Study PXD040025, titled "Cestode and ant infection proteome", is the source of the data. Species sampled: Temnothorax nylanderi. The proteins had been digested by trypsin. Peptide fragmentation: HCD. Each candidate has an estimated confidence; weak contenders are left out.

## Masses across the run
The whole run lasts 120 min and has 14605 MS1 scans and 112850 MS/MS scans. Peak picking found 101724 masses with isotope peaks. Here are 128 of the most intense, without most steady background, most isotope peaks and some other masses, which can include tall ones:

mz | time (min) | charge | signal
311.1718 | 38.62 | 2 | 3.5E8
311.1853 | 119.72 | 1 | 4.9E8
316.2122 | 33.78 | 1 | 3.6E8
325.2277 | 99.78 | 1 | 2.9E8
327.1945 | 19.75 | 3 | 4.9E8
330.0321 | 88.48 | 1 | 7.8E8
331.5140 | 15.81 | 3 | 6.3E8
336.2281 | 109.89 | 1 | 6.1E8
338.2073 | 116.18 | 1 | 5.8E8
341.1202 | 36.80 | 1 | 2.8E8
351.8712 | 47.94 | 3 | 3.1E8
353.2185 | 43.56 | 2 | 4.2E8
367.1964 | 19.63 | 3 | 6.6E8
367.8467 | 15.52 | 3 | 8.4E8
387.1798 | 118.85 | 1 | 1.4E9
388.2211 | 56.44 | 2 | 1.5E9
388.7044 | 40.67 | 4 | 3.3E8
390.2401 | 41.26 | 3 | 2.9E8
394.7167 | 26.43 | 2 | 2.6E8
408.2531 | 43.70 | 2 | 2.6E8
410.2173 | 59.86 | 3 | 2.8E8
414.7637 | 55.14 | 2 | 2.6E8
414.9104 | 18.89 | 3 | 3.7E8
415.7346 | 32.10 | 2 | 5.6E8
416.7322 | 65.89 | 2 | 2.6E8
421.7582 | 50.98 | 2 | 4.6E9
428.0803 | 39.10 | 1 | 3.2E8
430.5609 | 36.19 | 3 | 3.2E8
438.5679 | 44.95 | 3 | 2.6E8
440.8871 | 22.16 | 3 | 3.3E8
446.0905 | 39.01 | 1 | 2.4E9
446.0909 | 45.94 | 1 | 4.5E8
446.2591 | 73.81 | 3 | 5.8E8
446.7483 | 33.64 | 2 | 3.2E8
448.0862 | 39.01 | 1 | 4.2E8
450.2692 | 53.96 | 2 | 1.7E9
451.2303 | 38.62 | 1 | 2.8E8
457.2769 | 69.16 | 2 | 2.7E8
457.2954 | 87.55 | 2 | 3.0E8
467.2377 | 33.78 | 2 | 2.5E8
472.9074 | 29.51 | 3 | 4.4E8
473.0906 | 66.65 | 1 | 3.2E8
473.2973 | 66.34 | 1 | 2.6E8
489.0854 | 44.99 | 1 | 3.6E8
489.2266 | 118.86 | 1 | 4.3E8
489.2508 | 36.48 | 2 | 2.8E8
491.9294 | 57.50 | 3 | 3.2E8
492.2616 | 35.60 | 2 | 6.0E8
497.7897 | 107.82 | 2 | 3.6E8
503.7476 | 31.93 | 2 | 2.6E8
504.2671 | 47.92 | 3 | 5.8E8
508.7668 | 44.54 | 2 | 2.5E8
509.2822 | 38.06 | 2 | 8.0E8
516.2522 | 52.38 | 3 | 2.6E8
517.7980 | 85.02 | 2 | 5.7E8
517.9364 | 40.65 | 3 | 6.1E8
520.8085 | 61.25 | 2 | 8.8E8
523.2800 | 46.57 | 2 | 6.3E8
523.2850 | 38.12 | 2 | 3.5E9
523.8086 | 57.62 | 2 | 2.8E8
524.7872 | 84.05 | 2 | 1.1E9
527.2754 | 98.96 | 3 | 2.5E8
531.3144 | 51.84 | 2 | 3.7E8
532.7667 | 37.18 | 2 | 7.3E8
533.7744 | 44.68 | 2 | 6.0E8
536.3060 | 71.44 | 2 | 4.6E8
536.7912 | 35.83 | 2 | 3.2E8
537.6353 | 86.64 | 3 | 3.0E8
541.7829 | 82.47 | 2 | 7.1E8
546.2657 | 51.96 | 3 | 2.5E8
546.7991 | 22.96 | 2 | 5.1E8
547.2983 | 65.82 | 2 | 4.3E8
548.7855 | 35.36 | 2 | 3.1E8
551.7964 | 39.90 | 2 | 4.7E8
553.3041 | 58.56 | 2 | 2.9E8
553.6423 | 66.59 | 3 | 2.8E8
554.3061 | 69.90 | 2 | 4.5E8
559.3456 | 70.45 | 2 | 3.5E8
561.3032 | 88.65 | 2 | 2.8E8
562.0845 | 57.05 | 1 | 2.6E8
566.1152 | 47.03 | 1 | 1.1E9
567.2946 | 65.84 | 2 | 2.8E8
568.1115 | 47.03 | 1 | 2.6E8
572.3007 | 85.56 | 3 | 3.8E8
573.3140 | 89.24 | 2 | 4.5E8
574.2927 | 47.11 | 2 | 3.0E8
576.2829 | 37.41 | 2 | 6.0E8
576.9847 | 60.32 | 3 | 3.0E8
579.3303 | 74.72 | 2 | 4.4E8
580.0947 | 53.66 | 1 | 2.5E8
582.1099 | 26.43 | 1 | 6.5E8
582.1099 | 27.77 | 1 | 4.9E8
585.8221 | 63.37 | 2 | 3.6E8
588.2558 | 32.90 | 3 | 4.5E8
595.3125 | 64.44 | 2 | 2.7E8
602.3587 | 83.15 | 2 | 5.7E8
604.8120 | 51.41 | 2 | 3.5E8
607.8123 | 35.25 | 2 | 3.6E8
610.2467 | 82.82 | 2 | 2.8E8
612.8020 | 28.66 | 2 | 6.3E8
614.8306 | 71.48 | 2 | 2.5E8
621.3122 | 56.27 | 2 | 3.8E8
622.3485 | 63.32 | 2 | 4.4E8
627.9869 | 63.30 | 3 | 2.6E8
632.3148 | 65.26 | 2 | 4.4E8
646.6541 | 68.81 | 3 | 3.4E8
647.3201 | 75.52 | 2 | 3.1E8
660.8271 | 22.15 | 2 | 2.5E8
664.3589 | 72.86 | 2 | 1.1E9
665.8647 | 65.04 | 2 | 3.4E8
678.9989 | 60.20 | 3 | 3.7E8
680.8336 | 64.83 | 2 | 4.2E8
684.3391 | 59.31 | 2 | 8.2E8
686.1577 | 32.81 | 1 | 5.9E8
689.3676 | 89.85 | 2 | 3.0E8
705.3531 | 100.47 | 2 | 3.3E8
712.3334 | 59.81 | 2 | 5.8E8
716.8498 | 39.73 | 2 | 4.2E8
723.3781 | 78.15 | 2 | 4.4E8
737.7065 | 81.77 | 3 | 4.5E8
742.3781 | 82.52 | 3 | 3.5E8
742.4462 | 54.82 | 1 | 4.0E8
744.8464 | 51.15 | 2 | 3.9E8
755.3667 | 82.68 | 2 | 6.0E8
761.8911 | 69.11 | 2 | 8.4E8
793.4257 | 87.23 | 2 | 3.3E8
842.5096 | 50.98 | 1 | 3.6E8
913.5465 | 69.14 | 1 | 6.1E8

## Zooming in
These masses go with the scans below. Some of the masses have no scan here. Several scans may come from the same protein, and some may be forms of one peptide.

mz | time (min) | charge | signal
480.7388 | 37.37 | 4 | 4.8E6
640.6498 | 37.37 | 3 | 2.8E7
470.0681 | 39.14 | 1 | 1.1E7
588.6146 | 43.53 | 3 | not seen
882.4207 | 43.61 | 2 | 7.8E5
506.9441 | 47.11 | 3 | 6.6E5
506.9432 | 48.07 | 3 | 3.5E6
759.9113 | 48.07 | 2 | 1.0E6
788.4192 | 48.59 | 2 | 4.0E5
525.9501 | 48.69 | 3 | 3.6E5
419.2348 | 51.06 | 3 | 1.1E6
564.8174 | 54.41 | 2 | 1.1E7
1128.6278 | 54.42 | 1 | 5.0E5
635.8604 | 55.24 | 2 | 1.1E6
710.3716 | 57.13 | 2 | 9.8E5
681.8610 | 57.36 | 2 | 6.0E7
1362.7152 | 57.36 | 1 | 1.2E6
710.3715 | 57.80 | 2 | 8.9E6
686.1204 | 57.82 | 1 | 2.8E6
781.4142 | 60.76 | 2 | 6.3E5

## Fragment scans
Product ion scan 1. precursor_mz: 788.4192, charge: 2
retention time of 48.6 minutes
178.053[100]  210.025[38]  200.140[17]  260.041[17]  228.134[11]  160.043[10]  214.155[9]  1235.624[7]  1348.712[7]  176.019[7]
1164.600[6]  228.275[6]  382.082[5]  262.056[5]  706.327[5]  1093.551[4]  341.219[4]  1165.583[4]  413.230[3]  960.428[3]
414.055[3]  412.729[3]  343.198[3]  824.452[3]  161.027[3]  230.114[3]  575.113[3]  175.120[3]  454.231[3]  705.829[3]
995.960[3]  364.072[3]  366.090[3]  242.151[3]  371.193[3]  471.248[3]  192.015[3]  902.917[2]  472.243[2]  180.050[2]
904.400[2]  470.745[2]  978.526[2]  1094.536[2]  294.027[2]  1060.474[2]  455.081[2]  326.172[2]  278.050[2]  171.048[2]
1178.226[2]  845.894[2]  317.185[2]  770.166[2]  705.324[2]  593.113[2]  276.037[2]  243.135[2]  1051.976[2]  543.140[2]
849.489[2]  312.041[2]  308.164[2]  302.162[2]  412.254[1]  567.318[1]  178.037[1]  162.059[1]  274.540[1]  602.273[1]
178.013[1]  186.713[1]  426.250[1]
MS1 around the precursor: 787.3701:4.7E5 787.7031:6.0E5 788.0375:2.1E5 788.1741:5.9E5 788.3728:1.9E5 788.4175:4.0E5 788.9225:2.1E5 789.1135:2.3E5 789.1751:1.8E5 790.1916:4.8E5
Top hit: [Carbamidomethyl]-GILAADESTSTIGKR (0.70); anything else (0.30)
From: Structure-specific endonuclease subunit SLX1 homolog (DBV15_02247, A0A4S2KTV7, Temnothorax longispinosus), if the peptide is right
Peak labels:
175.120,y1
200.140,a2
228.134,b2
341.219,b3
412.254,b4
849.489,y8
978.526,y9
1093.551,y10
1164.600,y11
1235.624,y12
1348.712,y13

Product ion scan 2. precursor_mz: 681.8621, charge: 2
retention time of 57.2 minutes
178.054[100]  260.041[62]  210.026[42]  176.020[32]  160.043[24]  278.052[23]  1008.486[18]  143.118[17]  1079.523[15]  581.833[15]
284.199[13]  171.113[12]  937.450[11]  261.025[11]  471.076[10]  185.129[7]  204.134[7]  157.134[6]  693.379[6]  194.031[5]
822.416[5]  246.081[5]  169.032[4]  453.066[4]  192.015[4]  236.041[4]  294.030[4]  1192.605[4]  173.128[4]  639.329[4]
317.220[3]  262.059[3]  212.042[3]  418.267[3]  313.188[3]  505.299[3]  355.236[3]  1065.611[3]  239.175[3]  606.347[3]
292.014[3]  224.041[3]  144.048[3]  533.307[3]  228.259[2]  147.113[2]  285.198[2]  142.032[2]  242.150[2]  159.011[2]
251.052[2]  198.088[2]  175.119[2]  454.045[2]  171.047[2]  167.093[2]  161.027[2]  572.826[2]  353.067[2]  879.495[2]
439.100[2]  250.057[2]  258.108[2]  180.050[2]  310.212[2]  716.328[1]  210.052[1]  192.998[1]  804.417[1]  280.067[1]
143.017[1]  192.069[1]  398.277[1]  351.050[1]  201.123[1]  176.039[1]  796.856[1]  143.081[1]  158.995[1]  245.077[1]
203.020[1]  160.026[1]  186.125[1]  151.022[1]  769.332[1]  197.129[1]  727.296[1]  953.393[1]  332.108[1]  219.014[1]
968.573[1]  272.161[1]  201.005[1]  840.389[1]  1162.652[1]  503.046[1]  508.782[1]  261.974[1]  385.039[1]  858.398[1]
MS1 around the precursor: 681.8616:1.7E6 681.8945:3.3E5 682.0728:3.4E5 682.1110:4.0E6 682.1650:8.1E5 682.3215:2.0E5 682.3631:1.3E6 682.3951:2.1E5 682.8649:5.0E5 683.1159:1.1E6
Top hit: GILAADESTSTIGK (0.99)
From: Structure-specific endonuclease subunit SLX1 homolog (DBV15_02247, A0A4S2KTV7, Temnothorax longispinosus)
Peak labels:
143.118,a2
147.113,y1
171.113,b2
186.125,y2-H2O
204.134,y2
258.108,internal AAD
272.161,internal TIG
284.199,b3
317.220,y3
332.108,internal DES
355.236,b4
418.267,y4
505.299,y5
606.347,y6
693.379,y7
804.417,y8-H2O
822.416,y8
937.450,y9
1008.486,y10
1079.523,y11
1192.605,y12

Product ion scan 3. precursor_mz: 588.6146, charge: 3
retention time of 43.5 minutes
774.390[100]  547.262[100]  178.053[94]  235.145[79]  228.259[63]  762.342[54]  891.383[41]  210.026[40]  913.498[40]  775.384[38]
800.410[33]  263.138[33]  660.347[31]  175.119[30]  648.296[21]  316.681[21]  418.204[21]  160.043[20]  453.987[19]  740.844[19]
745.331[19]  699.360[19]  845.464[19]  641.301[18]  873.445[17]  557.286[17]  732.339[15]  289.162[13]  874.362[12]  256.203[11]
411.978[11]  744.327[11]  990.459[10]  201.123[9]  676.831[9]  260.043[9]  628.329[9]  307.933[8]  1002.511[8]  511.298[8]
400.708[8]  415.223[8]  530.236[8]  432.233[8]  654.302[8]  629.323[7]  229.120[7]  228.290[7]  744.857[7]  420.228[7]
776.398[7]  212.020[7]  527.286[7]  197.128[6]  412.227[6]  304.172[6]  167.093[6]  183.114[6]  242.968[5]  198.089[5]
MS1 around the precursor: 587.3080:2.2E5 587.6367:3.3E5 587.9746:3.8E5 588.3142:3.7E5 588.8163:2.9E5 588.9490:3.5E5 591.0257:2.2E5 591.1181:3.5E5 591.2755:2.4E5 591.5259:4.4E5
Top hit: RFQDINVENTEENR (0.99)
From: Structure-specific endonuclease subunit SLX1 homolog (DBV15_02247, A0A4S2KTV7, Temnothorax longispinosus)
Peak labels:
175.119,y1
289.162,y2
304.172,b2
418.204,y3
432.233,b3
530.236,b4-NH3
547.262,b4
648.296,y5
660.347,b5
744.327,y6-H2O
762.342,y6
774.390,b6
874.362,y7-NH3
891.383,y7
990.459,y8
1002.511,b8
Another precursor seems to contribute: YVLTAAHC[Carbamidomethyl]IK/2 at m/z 588.31, with b2 263.138, y3 420.228, y4 557.286, y6 699.360, y7 800.410, y8 913.498

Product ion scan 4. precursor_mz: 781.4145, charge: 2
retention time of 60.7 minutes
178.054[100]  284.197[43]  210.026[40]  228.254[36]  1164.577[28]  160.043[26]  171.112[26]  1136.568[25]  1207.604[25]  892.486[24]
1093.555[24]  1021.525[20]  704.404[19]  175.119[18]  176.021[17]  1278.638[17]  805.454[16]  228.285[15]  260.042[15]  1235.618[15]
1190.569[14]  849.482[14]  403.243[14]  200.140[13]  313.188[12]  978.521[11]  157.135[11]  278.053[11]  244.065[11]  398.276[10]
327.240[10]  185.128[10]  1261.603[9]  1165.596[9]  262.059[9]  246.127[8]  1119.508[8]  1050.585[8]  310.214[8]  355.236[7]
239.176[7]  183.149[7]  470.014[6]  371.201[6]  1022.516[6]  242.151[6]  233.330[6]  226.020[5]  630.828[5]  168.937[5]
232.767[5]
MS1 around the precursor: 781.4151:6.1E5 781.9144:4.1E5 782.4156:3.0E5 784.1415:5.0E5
Compared with scan 2, this peptide measures about 199.10 Da heavier. Recurring here: that scan's b2, b3 and b4. Shifted by that mass: scan 2's y2 to 403.243 (y3 here), y5 to 704.404 (y6 here), y6 to 805.454 (y7 here), y7 to 892.486 (y8 here), y8 to 1021.525 (y9 here).
Top hit: GILAADESTSTIGK[Carbamyl]R (0.90)
From: Structure-specific endonuclease subunit SLX1 homolog (DBV15_02247, A0A4S2KTV7, Temnothorax longispinosus)
Peak labels:
171.112,b2
175.119,y1
284.197,b3
327.240,a4
355.236,b4
403.243,y3
704.404,y6
805.454,y7
892.486,y8
1021.525,y9
1119.508,y10-NH3
1136.568,y10
1190.569,y11-NH3
1207.604,y11
1261.603,y12-NH3
1278.638,y12

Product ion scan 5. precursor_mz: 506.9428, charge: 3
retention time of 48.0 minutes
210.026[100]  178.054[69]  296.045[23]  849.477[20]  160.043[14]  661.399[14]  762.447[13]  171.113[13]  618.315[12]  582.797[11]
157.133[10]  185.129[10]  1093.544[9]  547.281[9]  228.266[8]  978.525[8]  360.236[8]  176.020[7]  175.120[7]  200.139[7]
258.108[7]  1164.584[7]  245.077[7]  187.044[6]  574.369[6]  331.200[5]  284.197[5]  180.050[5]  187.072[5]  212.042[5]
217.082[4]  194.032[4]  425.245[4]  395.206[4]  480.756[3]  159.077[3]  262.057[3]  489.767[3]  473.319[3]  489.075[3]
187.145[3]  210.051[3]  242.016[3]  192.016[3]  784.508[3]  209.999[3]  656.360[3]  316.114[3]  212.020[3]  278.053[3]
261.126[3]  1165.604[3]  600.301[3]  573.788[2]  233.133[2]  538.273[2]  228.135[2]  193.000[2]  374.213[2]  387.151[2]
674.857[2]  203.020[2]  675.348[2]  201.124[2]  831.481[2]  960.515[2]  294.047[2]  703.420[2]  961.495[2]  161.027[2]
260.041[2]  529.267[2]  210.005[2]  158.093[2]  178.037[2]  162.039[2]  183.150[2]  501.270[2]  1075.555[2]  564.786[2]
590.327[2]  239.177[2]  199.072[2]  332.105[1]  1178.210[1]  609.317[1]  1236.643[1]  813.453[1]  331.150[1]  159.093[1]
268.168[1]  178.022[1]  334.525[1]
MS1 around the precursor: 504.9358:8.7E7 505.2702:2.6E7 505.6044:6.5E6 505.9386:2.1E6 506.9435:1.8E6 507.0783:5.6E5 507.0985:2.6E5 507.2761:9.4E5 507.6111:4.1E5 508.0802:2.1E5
Compared with scan 4, this peptide measures about 43.01 Da lighter. Shared peaks include scan 4's b2, b3 and y1. Shifted by that mass: scan 4's y3 to 360.236, y6 to 661.399, y7 to 762.447, y8 to 849.477, y9 to 978.525.
Top hit: GILAADESTSTIGKR (0.99)
From: Structure-specific endonuclease subunit SLX1 homolog (DBV15_02247, A0A4S2KTV7, Temnothorax longispinosus)
Peak labels:
158.093,y1-NH3
171.113,b2
175.120,y1
258.108,internal AAD
284.197,b3
316.114,internal ADE
331.200,y6^2+
360.236,y3
387.151,internal AADE
425.245,y8^2+
473.319,y4
480.756,y9-H2O^2+
489.767,y9^2+
501.270,precursor-NH3^3+
538.273,y10-H2O^2+
547.281,y10^2+
573.788,y11-H2O^2+
574.369,y5
582.797,y11^2+
609.317,y12-H2O^2+
618.315,y12^2+
661.399,y6
674.857,y13^2+
762.447,y7
831.481,y8-H2O
849.477,y8
960.515,y9-H2O
961.495,y9-NH3
978.525,y9
1075.555,y10-H2O
1093.544,y10
1164.584,y11

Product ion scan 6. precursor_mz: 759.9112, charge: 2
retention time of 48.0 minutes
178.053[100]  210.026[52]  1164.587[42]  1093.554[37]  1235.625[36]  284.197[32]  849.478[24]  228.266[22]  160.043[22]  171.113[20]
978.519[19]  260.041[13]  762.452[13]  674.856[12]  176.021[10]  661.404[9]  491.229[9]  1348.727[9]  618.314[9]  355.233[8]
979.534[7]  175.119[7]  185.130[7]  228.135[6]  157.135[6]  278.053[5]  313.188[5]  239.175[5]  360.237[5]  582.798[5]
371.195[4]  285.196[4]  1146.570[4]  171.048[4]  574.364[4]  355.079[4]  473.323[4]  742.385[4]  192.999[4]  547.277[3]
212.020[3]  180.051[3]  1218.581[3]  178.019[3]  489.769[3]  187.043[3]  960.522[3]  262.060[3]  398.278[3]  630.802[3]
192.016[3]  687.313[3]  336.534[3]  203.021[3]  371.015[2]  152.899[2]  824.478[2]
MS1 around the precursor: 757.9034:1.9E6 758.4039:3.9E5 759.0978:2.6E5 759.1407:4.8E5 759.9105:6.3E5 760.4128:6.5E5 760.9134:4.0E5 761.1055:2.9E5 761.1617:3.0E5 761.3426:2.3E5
The same neutral mass as scan 5, in a different charge state and at about the same time. Shared peaks include scan 5's y9, y9^2+, y10, y10^2+, y11, y11^2+, y12^2+ and y13^2+.
Top hit: GILAADESTSTIGKR (0.99)
From: Structure-specific endonuclease subunit SLX1 homolog (DBV15_02247, A0A4S2KTV7, Temnothorax longispinosus)
Peak labels:
157.135,internal LA-CO
171.113,b2
175.119,y1
185.130,internal LA
284.197,b3
355.233,b4
360.237,y3
371.195,internal LAAD
473.323,y4
489.769,y9^2+
547.277,y10^2+
574.364,y5
582.798,y11^2+
618.314,y12^2+
661.404,y6
674.856,y13^2+
762.452,y7
849.478,y8
960.522,y9-H2O
978.519,y9
1093.554,y10
1146.570,y11-H2O
1164.587,y11
1218.581,y12-NH3
1235.625,y12
1348.727,y13

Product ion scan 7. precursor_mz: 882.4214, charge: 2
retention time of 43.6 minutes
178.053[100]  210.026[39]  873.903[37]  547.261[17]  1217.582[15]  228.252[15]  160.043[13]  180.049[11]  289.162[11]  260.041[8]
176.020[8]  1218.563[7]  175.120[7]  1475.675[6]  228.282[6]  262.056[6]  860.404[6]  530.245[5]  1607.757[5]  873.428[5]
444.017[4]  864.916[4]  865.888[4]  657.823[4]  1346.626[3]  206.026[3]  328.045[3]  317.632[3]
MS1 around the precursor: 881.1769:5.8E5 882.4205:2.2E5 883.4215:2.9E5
The same neutral mass as scan 3, in a different charge state and at about the same time. The peaks in common include scan 3's b4, y1 and y2.
Top hit: RFQDINVENTEENR (0.90)
From: Structure-specific endonuclease subunit SLX1 homolog (DBV15_02247, A0A4S2KTV7, Temnothorax longispinosus)
Peak labels:
175.120,y1
289.162,y2
530.245,b4-NH3
547.261,b4
873.428,precursor-H2O^2+
873.903,precursor-NH3^2+
1217.582,b10
1346.626,b11
1475.675,b12
1607.757,y13

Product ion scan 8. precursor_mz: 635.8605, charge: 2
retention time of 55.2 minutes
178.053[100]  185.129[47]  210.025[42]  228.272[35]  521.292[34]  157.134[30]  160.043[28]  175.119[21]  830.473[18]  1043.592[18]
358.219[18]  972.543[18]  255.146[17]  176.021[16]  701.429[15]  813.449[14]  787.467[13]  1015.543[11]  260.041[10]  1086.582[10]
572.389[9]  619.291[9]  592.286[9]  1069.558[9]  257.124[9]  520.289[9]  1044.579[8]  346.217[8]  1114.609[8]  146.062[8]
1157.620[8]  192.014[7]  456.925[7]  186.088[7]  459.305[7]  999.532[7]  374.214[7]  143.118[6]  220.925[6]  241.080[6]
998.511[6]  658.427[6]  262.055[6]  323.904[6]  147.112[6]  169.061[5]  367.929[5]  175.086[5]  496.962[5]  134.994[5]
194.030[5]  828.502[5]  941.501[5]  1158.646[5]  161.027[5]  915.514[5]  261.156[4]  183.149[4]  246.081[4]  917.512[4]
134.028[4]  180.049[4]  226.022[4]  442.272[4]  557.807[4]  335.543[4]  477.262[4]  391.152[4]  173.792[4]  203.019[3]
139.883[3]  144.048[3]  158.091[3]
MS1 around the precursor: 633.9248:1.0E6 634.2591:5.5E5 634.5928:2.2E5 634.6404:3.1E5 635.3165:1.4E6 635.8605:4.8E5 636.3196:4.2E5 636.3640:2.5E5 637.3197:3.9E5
Top hit: IAAGQEELLK[Carbamyl]R (0.90)
From: a variant or close relative of Structure-specific endonuclease subunit SLX1 homolog (DBV15_02247, A0A4S2KTV7, Temnothorax longispinosus)
Peak labels:
157.134,a2
158.091,y1-NH3
175.119,y1
185.129,b2
257.124,internal AGQ
346.217,y2
442.272,y3-NH3
459.305,y3
572.389,y4
701.429,y5
813.449,y6-NH3
830.473,y6
941.501,y7-NH3
998.511,y8-NH3
1015.543,y8
1069.558,y9-NH3
1086.582,y9
1157.620,y10

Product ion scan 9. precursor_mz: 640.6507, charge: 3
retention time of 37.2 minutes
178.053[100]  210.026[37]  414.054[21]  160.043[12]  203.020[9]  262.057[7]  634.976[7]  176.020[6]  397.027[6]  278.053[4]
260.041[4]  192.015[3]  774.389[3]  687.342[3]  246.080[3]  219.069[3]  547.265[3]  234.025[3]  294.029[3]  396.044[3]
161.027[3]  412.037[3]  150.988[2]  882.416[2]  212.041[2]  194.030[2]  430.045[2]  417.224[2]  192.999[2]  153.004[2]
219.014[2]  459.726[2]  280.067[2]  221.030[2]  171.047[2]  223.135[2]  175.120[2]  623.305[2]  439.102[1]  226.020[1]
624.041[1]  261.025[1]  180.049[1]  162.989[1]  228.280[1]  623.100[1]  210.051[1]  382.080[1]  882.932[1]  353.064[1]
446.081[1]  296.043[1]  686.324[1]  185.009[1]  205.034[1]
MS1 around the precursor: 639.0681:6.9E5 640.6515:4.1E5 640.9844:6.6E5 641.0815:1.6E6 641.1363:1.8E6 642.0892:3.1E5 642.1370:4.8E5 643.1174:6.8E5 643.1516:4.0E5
Compared with scan 3, the neutral mass is about 156.11 Da heavier. The peaks in common include scan 3's b4, b6 and y1.
Top hit: RFQDINVENTEENRR (0.90)
From: Structure-specific endonuclease subunit SLX1 homolog (DBV15_02247, A0A4S2KTV7, Temnothorax longispinosus)
Peak labels:
175.120,y1
223.135,y3^2+
459.726,y7^2+
547.265,b4
634.976,precursor-NH3^3+
686.324,y5-NH3
687.342,y11^2+
774.389,b6
882.416,y14^2+

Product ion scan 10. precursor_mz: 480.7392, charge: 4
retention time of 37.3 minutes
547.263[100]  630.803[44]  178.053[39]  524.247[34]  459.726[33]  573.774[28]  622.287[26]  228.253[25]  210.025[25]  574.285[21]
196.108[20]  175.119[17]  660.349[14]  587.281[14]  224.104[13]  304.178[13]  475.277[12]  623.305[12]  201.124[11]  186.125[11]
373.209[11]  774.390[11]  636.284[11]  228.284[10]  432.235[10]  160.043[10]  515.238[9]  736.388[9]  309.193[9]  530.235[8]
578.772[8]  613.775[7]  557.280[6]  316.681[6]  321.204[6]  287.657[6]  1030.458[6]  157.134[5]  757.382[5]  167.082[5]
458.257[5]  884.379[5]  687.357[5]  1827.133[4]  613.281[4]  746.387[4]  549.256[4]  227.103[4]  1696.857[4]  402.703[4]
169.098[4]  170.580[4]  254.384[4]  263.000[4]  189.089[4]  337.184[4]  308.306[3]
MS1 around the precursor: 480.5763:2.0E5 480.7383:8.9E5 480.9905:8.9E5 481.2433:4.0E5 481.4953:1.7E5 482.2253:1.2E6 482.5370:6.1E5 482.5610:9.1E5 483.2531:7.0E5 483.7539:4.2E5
Same neutral mass as scan 9, at another charge and at about the same time. Recurring here: scan 9's b4, b6, y1 and y7^2+.
Top hit: RFQDINVENTEENRR (0.99)
From: Structure-specific endonuclease subunit SLX1 homolog (DBV15_02247, A0A4S2KTV7, Temnothorax longispinosus)
Peak labels:
175.119,y1
287.657,y4^2+
304.178,b2
402.703,y6^2+
432.235,b3
459.726,y7^2+
515.238,y8-H2O^2+
524.247,y8^2+
530.235,b4-NH3
547.263,b4
557.280,y4-NH3
573.774,y9^2+
622.287,y10-NH3^2+
630.803,y10^2+
660.349,b5
774.390,b6
1030.458,y8-NH3

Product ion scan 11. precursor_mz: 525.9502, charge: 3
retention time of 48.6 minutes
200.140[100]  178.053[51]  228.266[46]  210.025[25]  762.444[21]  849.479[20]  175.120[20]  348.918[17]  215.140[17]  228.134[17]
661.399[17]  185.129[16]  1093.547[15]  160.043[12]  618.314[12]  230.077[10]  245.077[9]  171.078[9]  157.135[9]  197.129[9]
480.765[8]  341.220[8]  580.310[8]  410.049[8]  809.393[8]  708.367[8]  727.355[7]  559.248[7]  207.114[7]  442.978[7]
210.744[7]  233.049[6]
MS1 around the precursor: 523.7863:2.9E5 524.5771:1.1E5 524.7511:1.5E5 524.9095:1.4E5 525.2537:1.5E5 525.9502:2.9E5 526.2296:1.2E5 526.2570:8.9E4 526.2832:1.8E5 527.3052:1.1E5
Against scan 6, the neutral mass is about 57.02 Da heavier. Shared peaks include scan 6's y1, y6, y7, y8, y10 and y12^2+. Moved by the same mass: that scan's b2 to 228.134, b3 to 341.220.
Top hit: [Carbamidomethyl]-GILAADESTSTIGKR (0.70); anything else (0.30)
From: Structure-specific endonuclease subunit SLX1 homolog (DBV15_02247, A0A4S2KTV7, Temnothorax longispinosus), if the peptide is right
Peak labels:
157.135,internal LA-CO
175.120,y1
185.129,internal LA
197.129,internal TI-H2O
200.140,a2
215.140,internal TI
228.134,b2
245.077,internal DE
341.220,b3
480.765,y9-H2O^2+
580.310,b6-H2O
618.314,y12^2+
661.399,y6
727.355,b7
762.444,y7
849.479,y8
1093.547,y10

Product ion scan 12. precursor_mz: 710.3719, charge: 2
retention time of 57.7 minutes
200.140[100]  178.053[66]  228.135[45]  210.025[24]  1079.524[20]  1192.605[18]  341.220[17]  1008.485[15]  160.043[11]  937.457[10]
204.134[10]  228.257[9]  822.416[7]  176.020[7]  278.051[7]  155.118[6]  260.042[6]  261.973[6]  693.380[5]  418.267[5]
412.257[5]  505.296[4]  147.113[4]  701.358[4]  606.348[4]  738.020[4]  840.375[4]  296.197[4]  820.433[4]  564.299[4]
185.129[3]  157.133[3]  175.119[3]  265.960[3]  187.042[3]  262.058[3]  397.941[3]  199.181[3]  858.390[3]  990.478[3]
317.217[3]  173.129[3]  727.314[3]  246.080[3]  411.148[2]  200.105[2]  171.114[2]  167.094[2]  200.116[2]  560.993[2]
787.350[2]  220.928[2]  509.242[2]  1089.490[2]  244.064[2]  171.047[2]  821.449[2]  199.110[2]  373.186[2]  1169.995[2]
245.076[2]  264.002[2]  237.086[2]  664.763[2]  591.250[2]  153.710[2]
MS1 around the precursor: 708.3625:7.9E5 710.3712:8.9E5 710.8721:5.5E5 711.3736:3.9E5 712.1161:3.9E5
Relative to scan 2, this peptide measures about 57.02 Da heavier. Shared peaks include that scan's y5, y6, y7, y8, y9, y10, y11 and y12. Shifted by that mass: that scan's b2 to 228.135, b3 to 341.220, b4 to 412.257.
Top hit: [Carbamidomethyl]-GILAADESTSTIGK (0.70); anything else (0.30)
From: Structure-specific endonuclease subunit SLX1 homolog (DBV15_02247, A0A4S2KTV7, Temnothorax longispinosus), if the peptide is right
Peak labels:
147.113,y1
157.133,internal LA-CO
171.114,internal IG
185.129,internal LA
200.140,a2
204.134,y2
228.135,b2
245.076,internal DE
317.217,y3
341.220,b3
412.257,b4
418.267,y4
505.296,y5
606.348,y6
693.380,y7
701.358,precursor-H2O^2+
822.416,y8
937.457,y9
990.478,y10-H2O
1008.485,y10
1079.524,y11
1192.605,y12

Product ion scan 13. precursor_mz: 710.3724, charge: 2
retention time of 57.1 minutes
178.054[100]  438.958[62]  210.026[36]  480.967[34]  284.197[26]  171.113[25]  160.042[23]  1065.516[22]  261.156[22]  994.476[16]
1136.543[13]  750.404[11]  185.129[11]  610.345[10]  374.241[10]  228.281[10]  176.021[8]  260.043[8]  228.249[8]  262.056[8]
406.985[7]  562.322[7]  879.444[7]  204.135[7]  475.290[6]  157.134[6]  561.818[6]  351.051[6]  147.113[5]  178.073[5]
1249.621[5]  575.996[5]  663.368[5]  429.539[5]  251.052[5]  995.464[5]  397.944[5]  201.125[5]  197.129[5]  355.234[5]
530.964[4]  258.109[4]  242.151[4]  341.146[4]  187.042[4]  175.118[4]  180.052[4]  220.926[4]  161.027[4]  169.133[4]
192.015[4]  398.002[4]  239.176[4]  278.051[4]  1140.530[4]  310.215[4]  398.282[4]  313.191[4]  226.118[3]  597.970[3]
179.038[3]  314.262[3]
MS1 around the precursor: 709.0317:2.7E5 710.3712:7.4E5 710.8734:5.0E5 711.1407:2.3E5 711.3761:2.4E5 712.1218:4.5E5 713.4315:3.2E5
Top hit: unknown

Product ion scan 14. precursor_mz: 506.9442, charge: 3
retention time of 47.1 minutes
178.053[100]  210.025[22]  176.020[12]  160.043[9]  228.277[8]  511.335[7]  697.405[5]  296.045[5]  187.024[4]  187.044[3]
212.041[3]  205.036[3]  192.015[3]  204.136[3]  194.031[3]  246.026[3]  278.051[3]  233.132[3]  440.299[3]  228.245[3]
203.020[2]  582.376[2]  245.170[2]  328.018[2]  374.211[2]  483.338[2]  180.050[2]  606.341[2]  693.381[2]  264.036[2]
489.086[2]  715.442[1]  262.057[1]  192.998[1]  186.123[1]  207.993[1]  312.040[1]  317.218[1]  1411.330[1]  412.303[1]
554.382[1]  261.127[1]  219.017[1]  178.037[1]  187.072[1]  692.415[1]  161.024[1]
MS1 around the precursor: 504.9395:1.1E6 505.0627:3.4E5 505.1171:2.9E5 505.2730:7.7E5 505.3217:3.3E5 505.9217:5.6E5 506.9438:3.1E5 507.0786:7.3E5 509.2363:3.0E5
Compared with scan 2, this peptide measures about 156.10 Da heavier. The peaks in common include scan 2's y2, y3, y6 and y7. Shifted by that mass: scan 2's b3 to 440.299 (b4 here), b4 to 511.335 (b5 here).
Top hit: RGILAADESTSTIGK (0.90)
From: Structure-specific endonuclease subunit SLX1 homolog (DBV15_02247, A0A4S2KTV7, Temnothorax longispinosus)
Peak labels:
186.123,y2-H2O
204.136,y2
317.218,y3
412.303,a4
440.299,b4
511.335,b5
554.382,a6
582.376,b6
606.341,y6
693.381,y7
697.405,b7

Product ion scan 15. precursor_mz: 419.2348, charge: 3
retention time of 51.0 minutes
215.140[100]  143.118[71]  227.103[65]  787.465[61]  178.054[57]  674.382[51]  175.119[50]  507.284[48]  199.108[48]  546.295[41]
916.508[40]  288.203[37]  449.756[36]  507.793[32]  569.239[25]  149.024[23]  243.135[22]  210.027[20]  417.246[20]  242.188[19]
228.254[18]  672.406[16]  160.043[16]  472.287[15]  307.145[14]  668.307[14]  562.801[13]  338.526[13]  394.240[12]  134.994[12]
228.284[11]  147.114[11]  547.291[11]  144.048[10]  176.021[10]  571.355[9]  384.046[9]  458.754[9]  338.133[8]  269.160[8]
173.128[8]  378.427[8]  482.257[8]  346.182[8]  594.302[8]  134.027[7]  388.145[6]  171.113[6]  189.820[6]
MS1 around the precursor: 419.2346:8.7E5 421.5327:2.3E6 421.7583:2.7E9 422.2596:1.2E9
Top hit: LEPELKEELR (0.99)
From: Structure-specific endonuclease subunit SLX1 homolog (DBV15_02247, A0A4S2KTV7, Temnothorax longispinosus)
Peak labels:
175.119,y1
199.108,internal EP-CO
215.140,a2
227.103,internal EP
242.188,internal LK
243.135,b2
288.203,y2
338.526,y8^3+
394.240,y6^2+
417.246,y3
449.756,y7-H2O^2+
458.754,y7^2+
507.284,y8^2+
546.295,y4
562.801,y9-H2O^2+
674.382,y5
787.465,y6
916.508,y7

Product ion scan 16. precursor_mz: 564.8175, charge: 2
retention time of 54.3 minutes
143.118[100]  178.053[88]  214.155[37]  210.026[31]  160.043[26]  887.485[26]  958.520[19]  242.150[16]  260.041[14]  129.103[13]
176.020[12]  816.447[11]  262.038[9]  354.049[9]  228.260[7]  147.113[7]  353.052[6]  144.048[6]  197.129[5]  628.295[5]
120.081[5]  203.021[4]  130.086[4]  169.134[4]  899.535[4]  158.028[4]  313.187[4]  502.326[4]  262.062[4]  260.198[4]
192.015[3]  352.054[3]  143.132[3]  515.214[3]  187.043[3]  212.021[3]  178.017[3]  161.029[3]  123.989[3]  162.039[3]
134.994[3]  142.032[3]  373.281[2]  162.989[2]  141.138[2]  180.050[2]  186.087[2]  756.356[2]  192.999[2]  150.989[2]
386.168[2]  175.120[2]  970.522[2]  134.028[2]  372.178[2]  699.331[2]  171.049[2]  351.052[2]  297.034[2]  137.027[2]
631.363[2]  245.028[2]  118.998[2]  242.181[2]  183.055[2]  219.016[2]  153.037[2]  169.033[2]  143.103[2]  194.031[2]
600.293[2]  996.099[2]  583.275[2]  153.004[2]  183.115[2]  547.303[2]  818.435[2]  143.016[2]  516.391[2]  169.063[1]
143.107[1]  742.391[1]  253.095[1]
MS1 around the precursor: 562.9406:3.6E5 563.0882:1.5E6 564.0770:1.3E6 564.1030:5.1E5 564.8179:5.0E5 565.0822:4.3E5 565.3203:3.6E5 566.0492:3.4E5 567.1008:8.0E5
Top hit: [Carbamidomethyl]-IAAGQEELLK (0.90)
From: a variant or close relative of Structure-specific endonuclease subunit SLX1 homolog (DBV15_02247, A0A4S2KTV7, Temnothorax longispinosus)
Peak labels:
129.103,y1-H2O
130.086,y1-NH3
143.118,a1
147.113,y1
214.155,a2
242.150,b2
260.198,y2
313.187,b3
372.178,internal EEL
373.281,y3
386.168,internal AGQE
502.326,y4
631.363,y5
756.356,b7
816.447,y7
887.485,y8
958.520,y9

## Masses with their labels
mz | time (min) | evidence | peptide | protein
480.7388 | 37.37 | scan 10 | RFQDINVENTEENRR | Structure-specific endonuclease subunit SLX1 homolog (A0A4S2KTV7)
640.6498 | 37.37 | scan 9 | RFQDINVENTEENRR | Structure-specific endonuclease subunit SLX1 homolog (A0A4S2KTV7)
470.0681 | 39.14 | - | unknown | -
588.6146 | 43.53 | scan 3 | RFQDINVENTEENR | Structure-specific endonuclease subunit SLX1 homolog (A0A4S2KTV7)
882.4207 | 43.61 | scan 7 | RFQDINVENTEENR | Structure-specific endonuclease subunit SLX1 homolog (A0A4S2KTV7)
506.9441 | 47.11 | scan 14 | RGILAADESTSTIGK | Structure-specific endonuclease subunit SLX1 homolog (A0A4S2KTV7)
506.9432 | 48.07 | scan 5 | GILAADESTSTIGKR | Structure-specific endonuclease subunit SLX1 homolog (A0A4S2KTV7)
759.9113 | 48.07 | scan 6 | GILAADESTSTIGKR | Structure-specific endonuclease subunit SLX1 homolog (A0A4S2KTV7)
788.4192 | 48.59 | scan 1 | [Carbamidomethyl]-GILAADESTSTIGKR (uncertain) | Structure-specific endonuclease subunit SLX1 homolog (A0A4S2KTV7), if the peptide is right
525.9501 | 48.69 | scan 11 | [Carbamidomethyl]-GILAADESTSTIGKR (uncertain) | Structure-specific endonuclease subunit SLX1 homolog (A0A4S2KTV7), if the peptide is right
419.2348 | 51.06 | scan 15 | LEPELKEELR | Structure-specific endonuclease subunit SLX1 homolog (A0A4S2KTV7)
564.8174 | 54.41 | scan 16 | [Carbamidomethyl]-IAAGQEELLK | a variant or close relative of Structure-specific endonuclease subunit SLX1 homolog (A0A4S2KTV7)
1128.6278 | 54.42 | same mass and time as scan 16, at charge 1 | [Carbamidomethyl]-IAAGQEELLK | a variant or close relative of Structure-specific endonuclease subunit SLX1 homolog (A0A4S2KTV7)
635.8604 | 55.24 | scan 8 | IAAGQEELLK[Carbamyl]R | a variant or close relative of Structure-specific endonuclease subunit SLX1 homolog (A0A4S2KTV7)
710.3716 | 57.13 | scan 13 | unknown | -
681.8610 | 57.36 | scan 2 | GILAADESTSTIGK | Structure-specific endonuclease subunit SLX1 homolog (A0A4S2KTV7)
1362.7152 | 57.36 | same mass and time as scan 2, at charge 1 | GILAADESTSTIGK | Structure-specific endonuclease subunit SLX1 homolog (A0A4S2KTV7)
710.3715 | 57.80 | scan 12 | [Carbamidomethyl]-GILAADESTSTIGK (uncertain) | Structure-specific endonuclease subunit SLX1 homolog (A0A4S2KTV7), if the peptide is right
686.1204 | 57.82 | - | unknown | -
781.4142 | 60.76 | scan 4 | GILAADESTSTIGK[Carbamyl]R | Structure-specific endonuclease subunit SLX1 homolog (A0A4S2KTV7)

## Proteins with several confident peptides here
- Scans 2, 3, 4, 5, 6, 7, 8, 9, 10, 14, 15 and 16: 8 peptides of Structure-specific endonuclease subunit SLX1 homolog (DBV15_02247, A0A4S2KTV7, Temnothorax longispinosus) or of its close relatives. Scans 1, 11 and 12 may belong here too.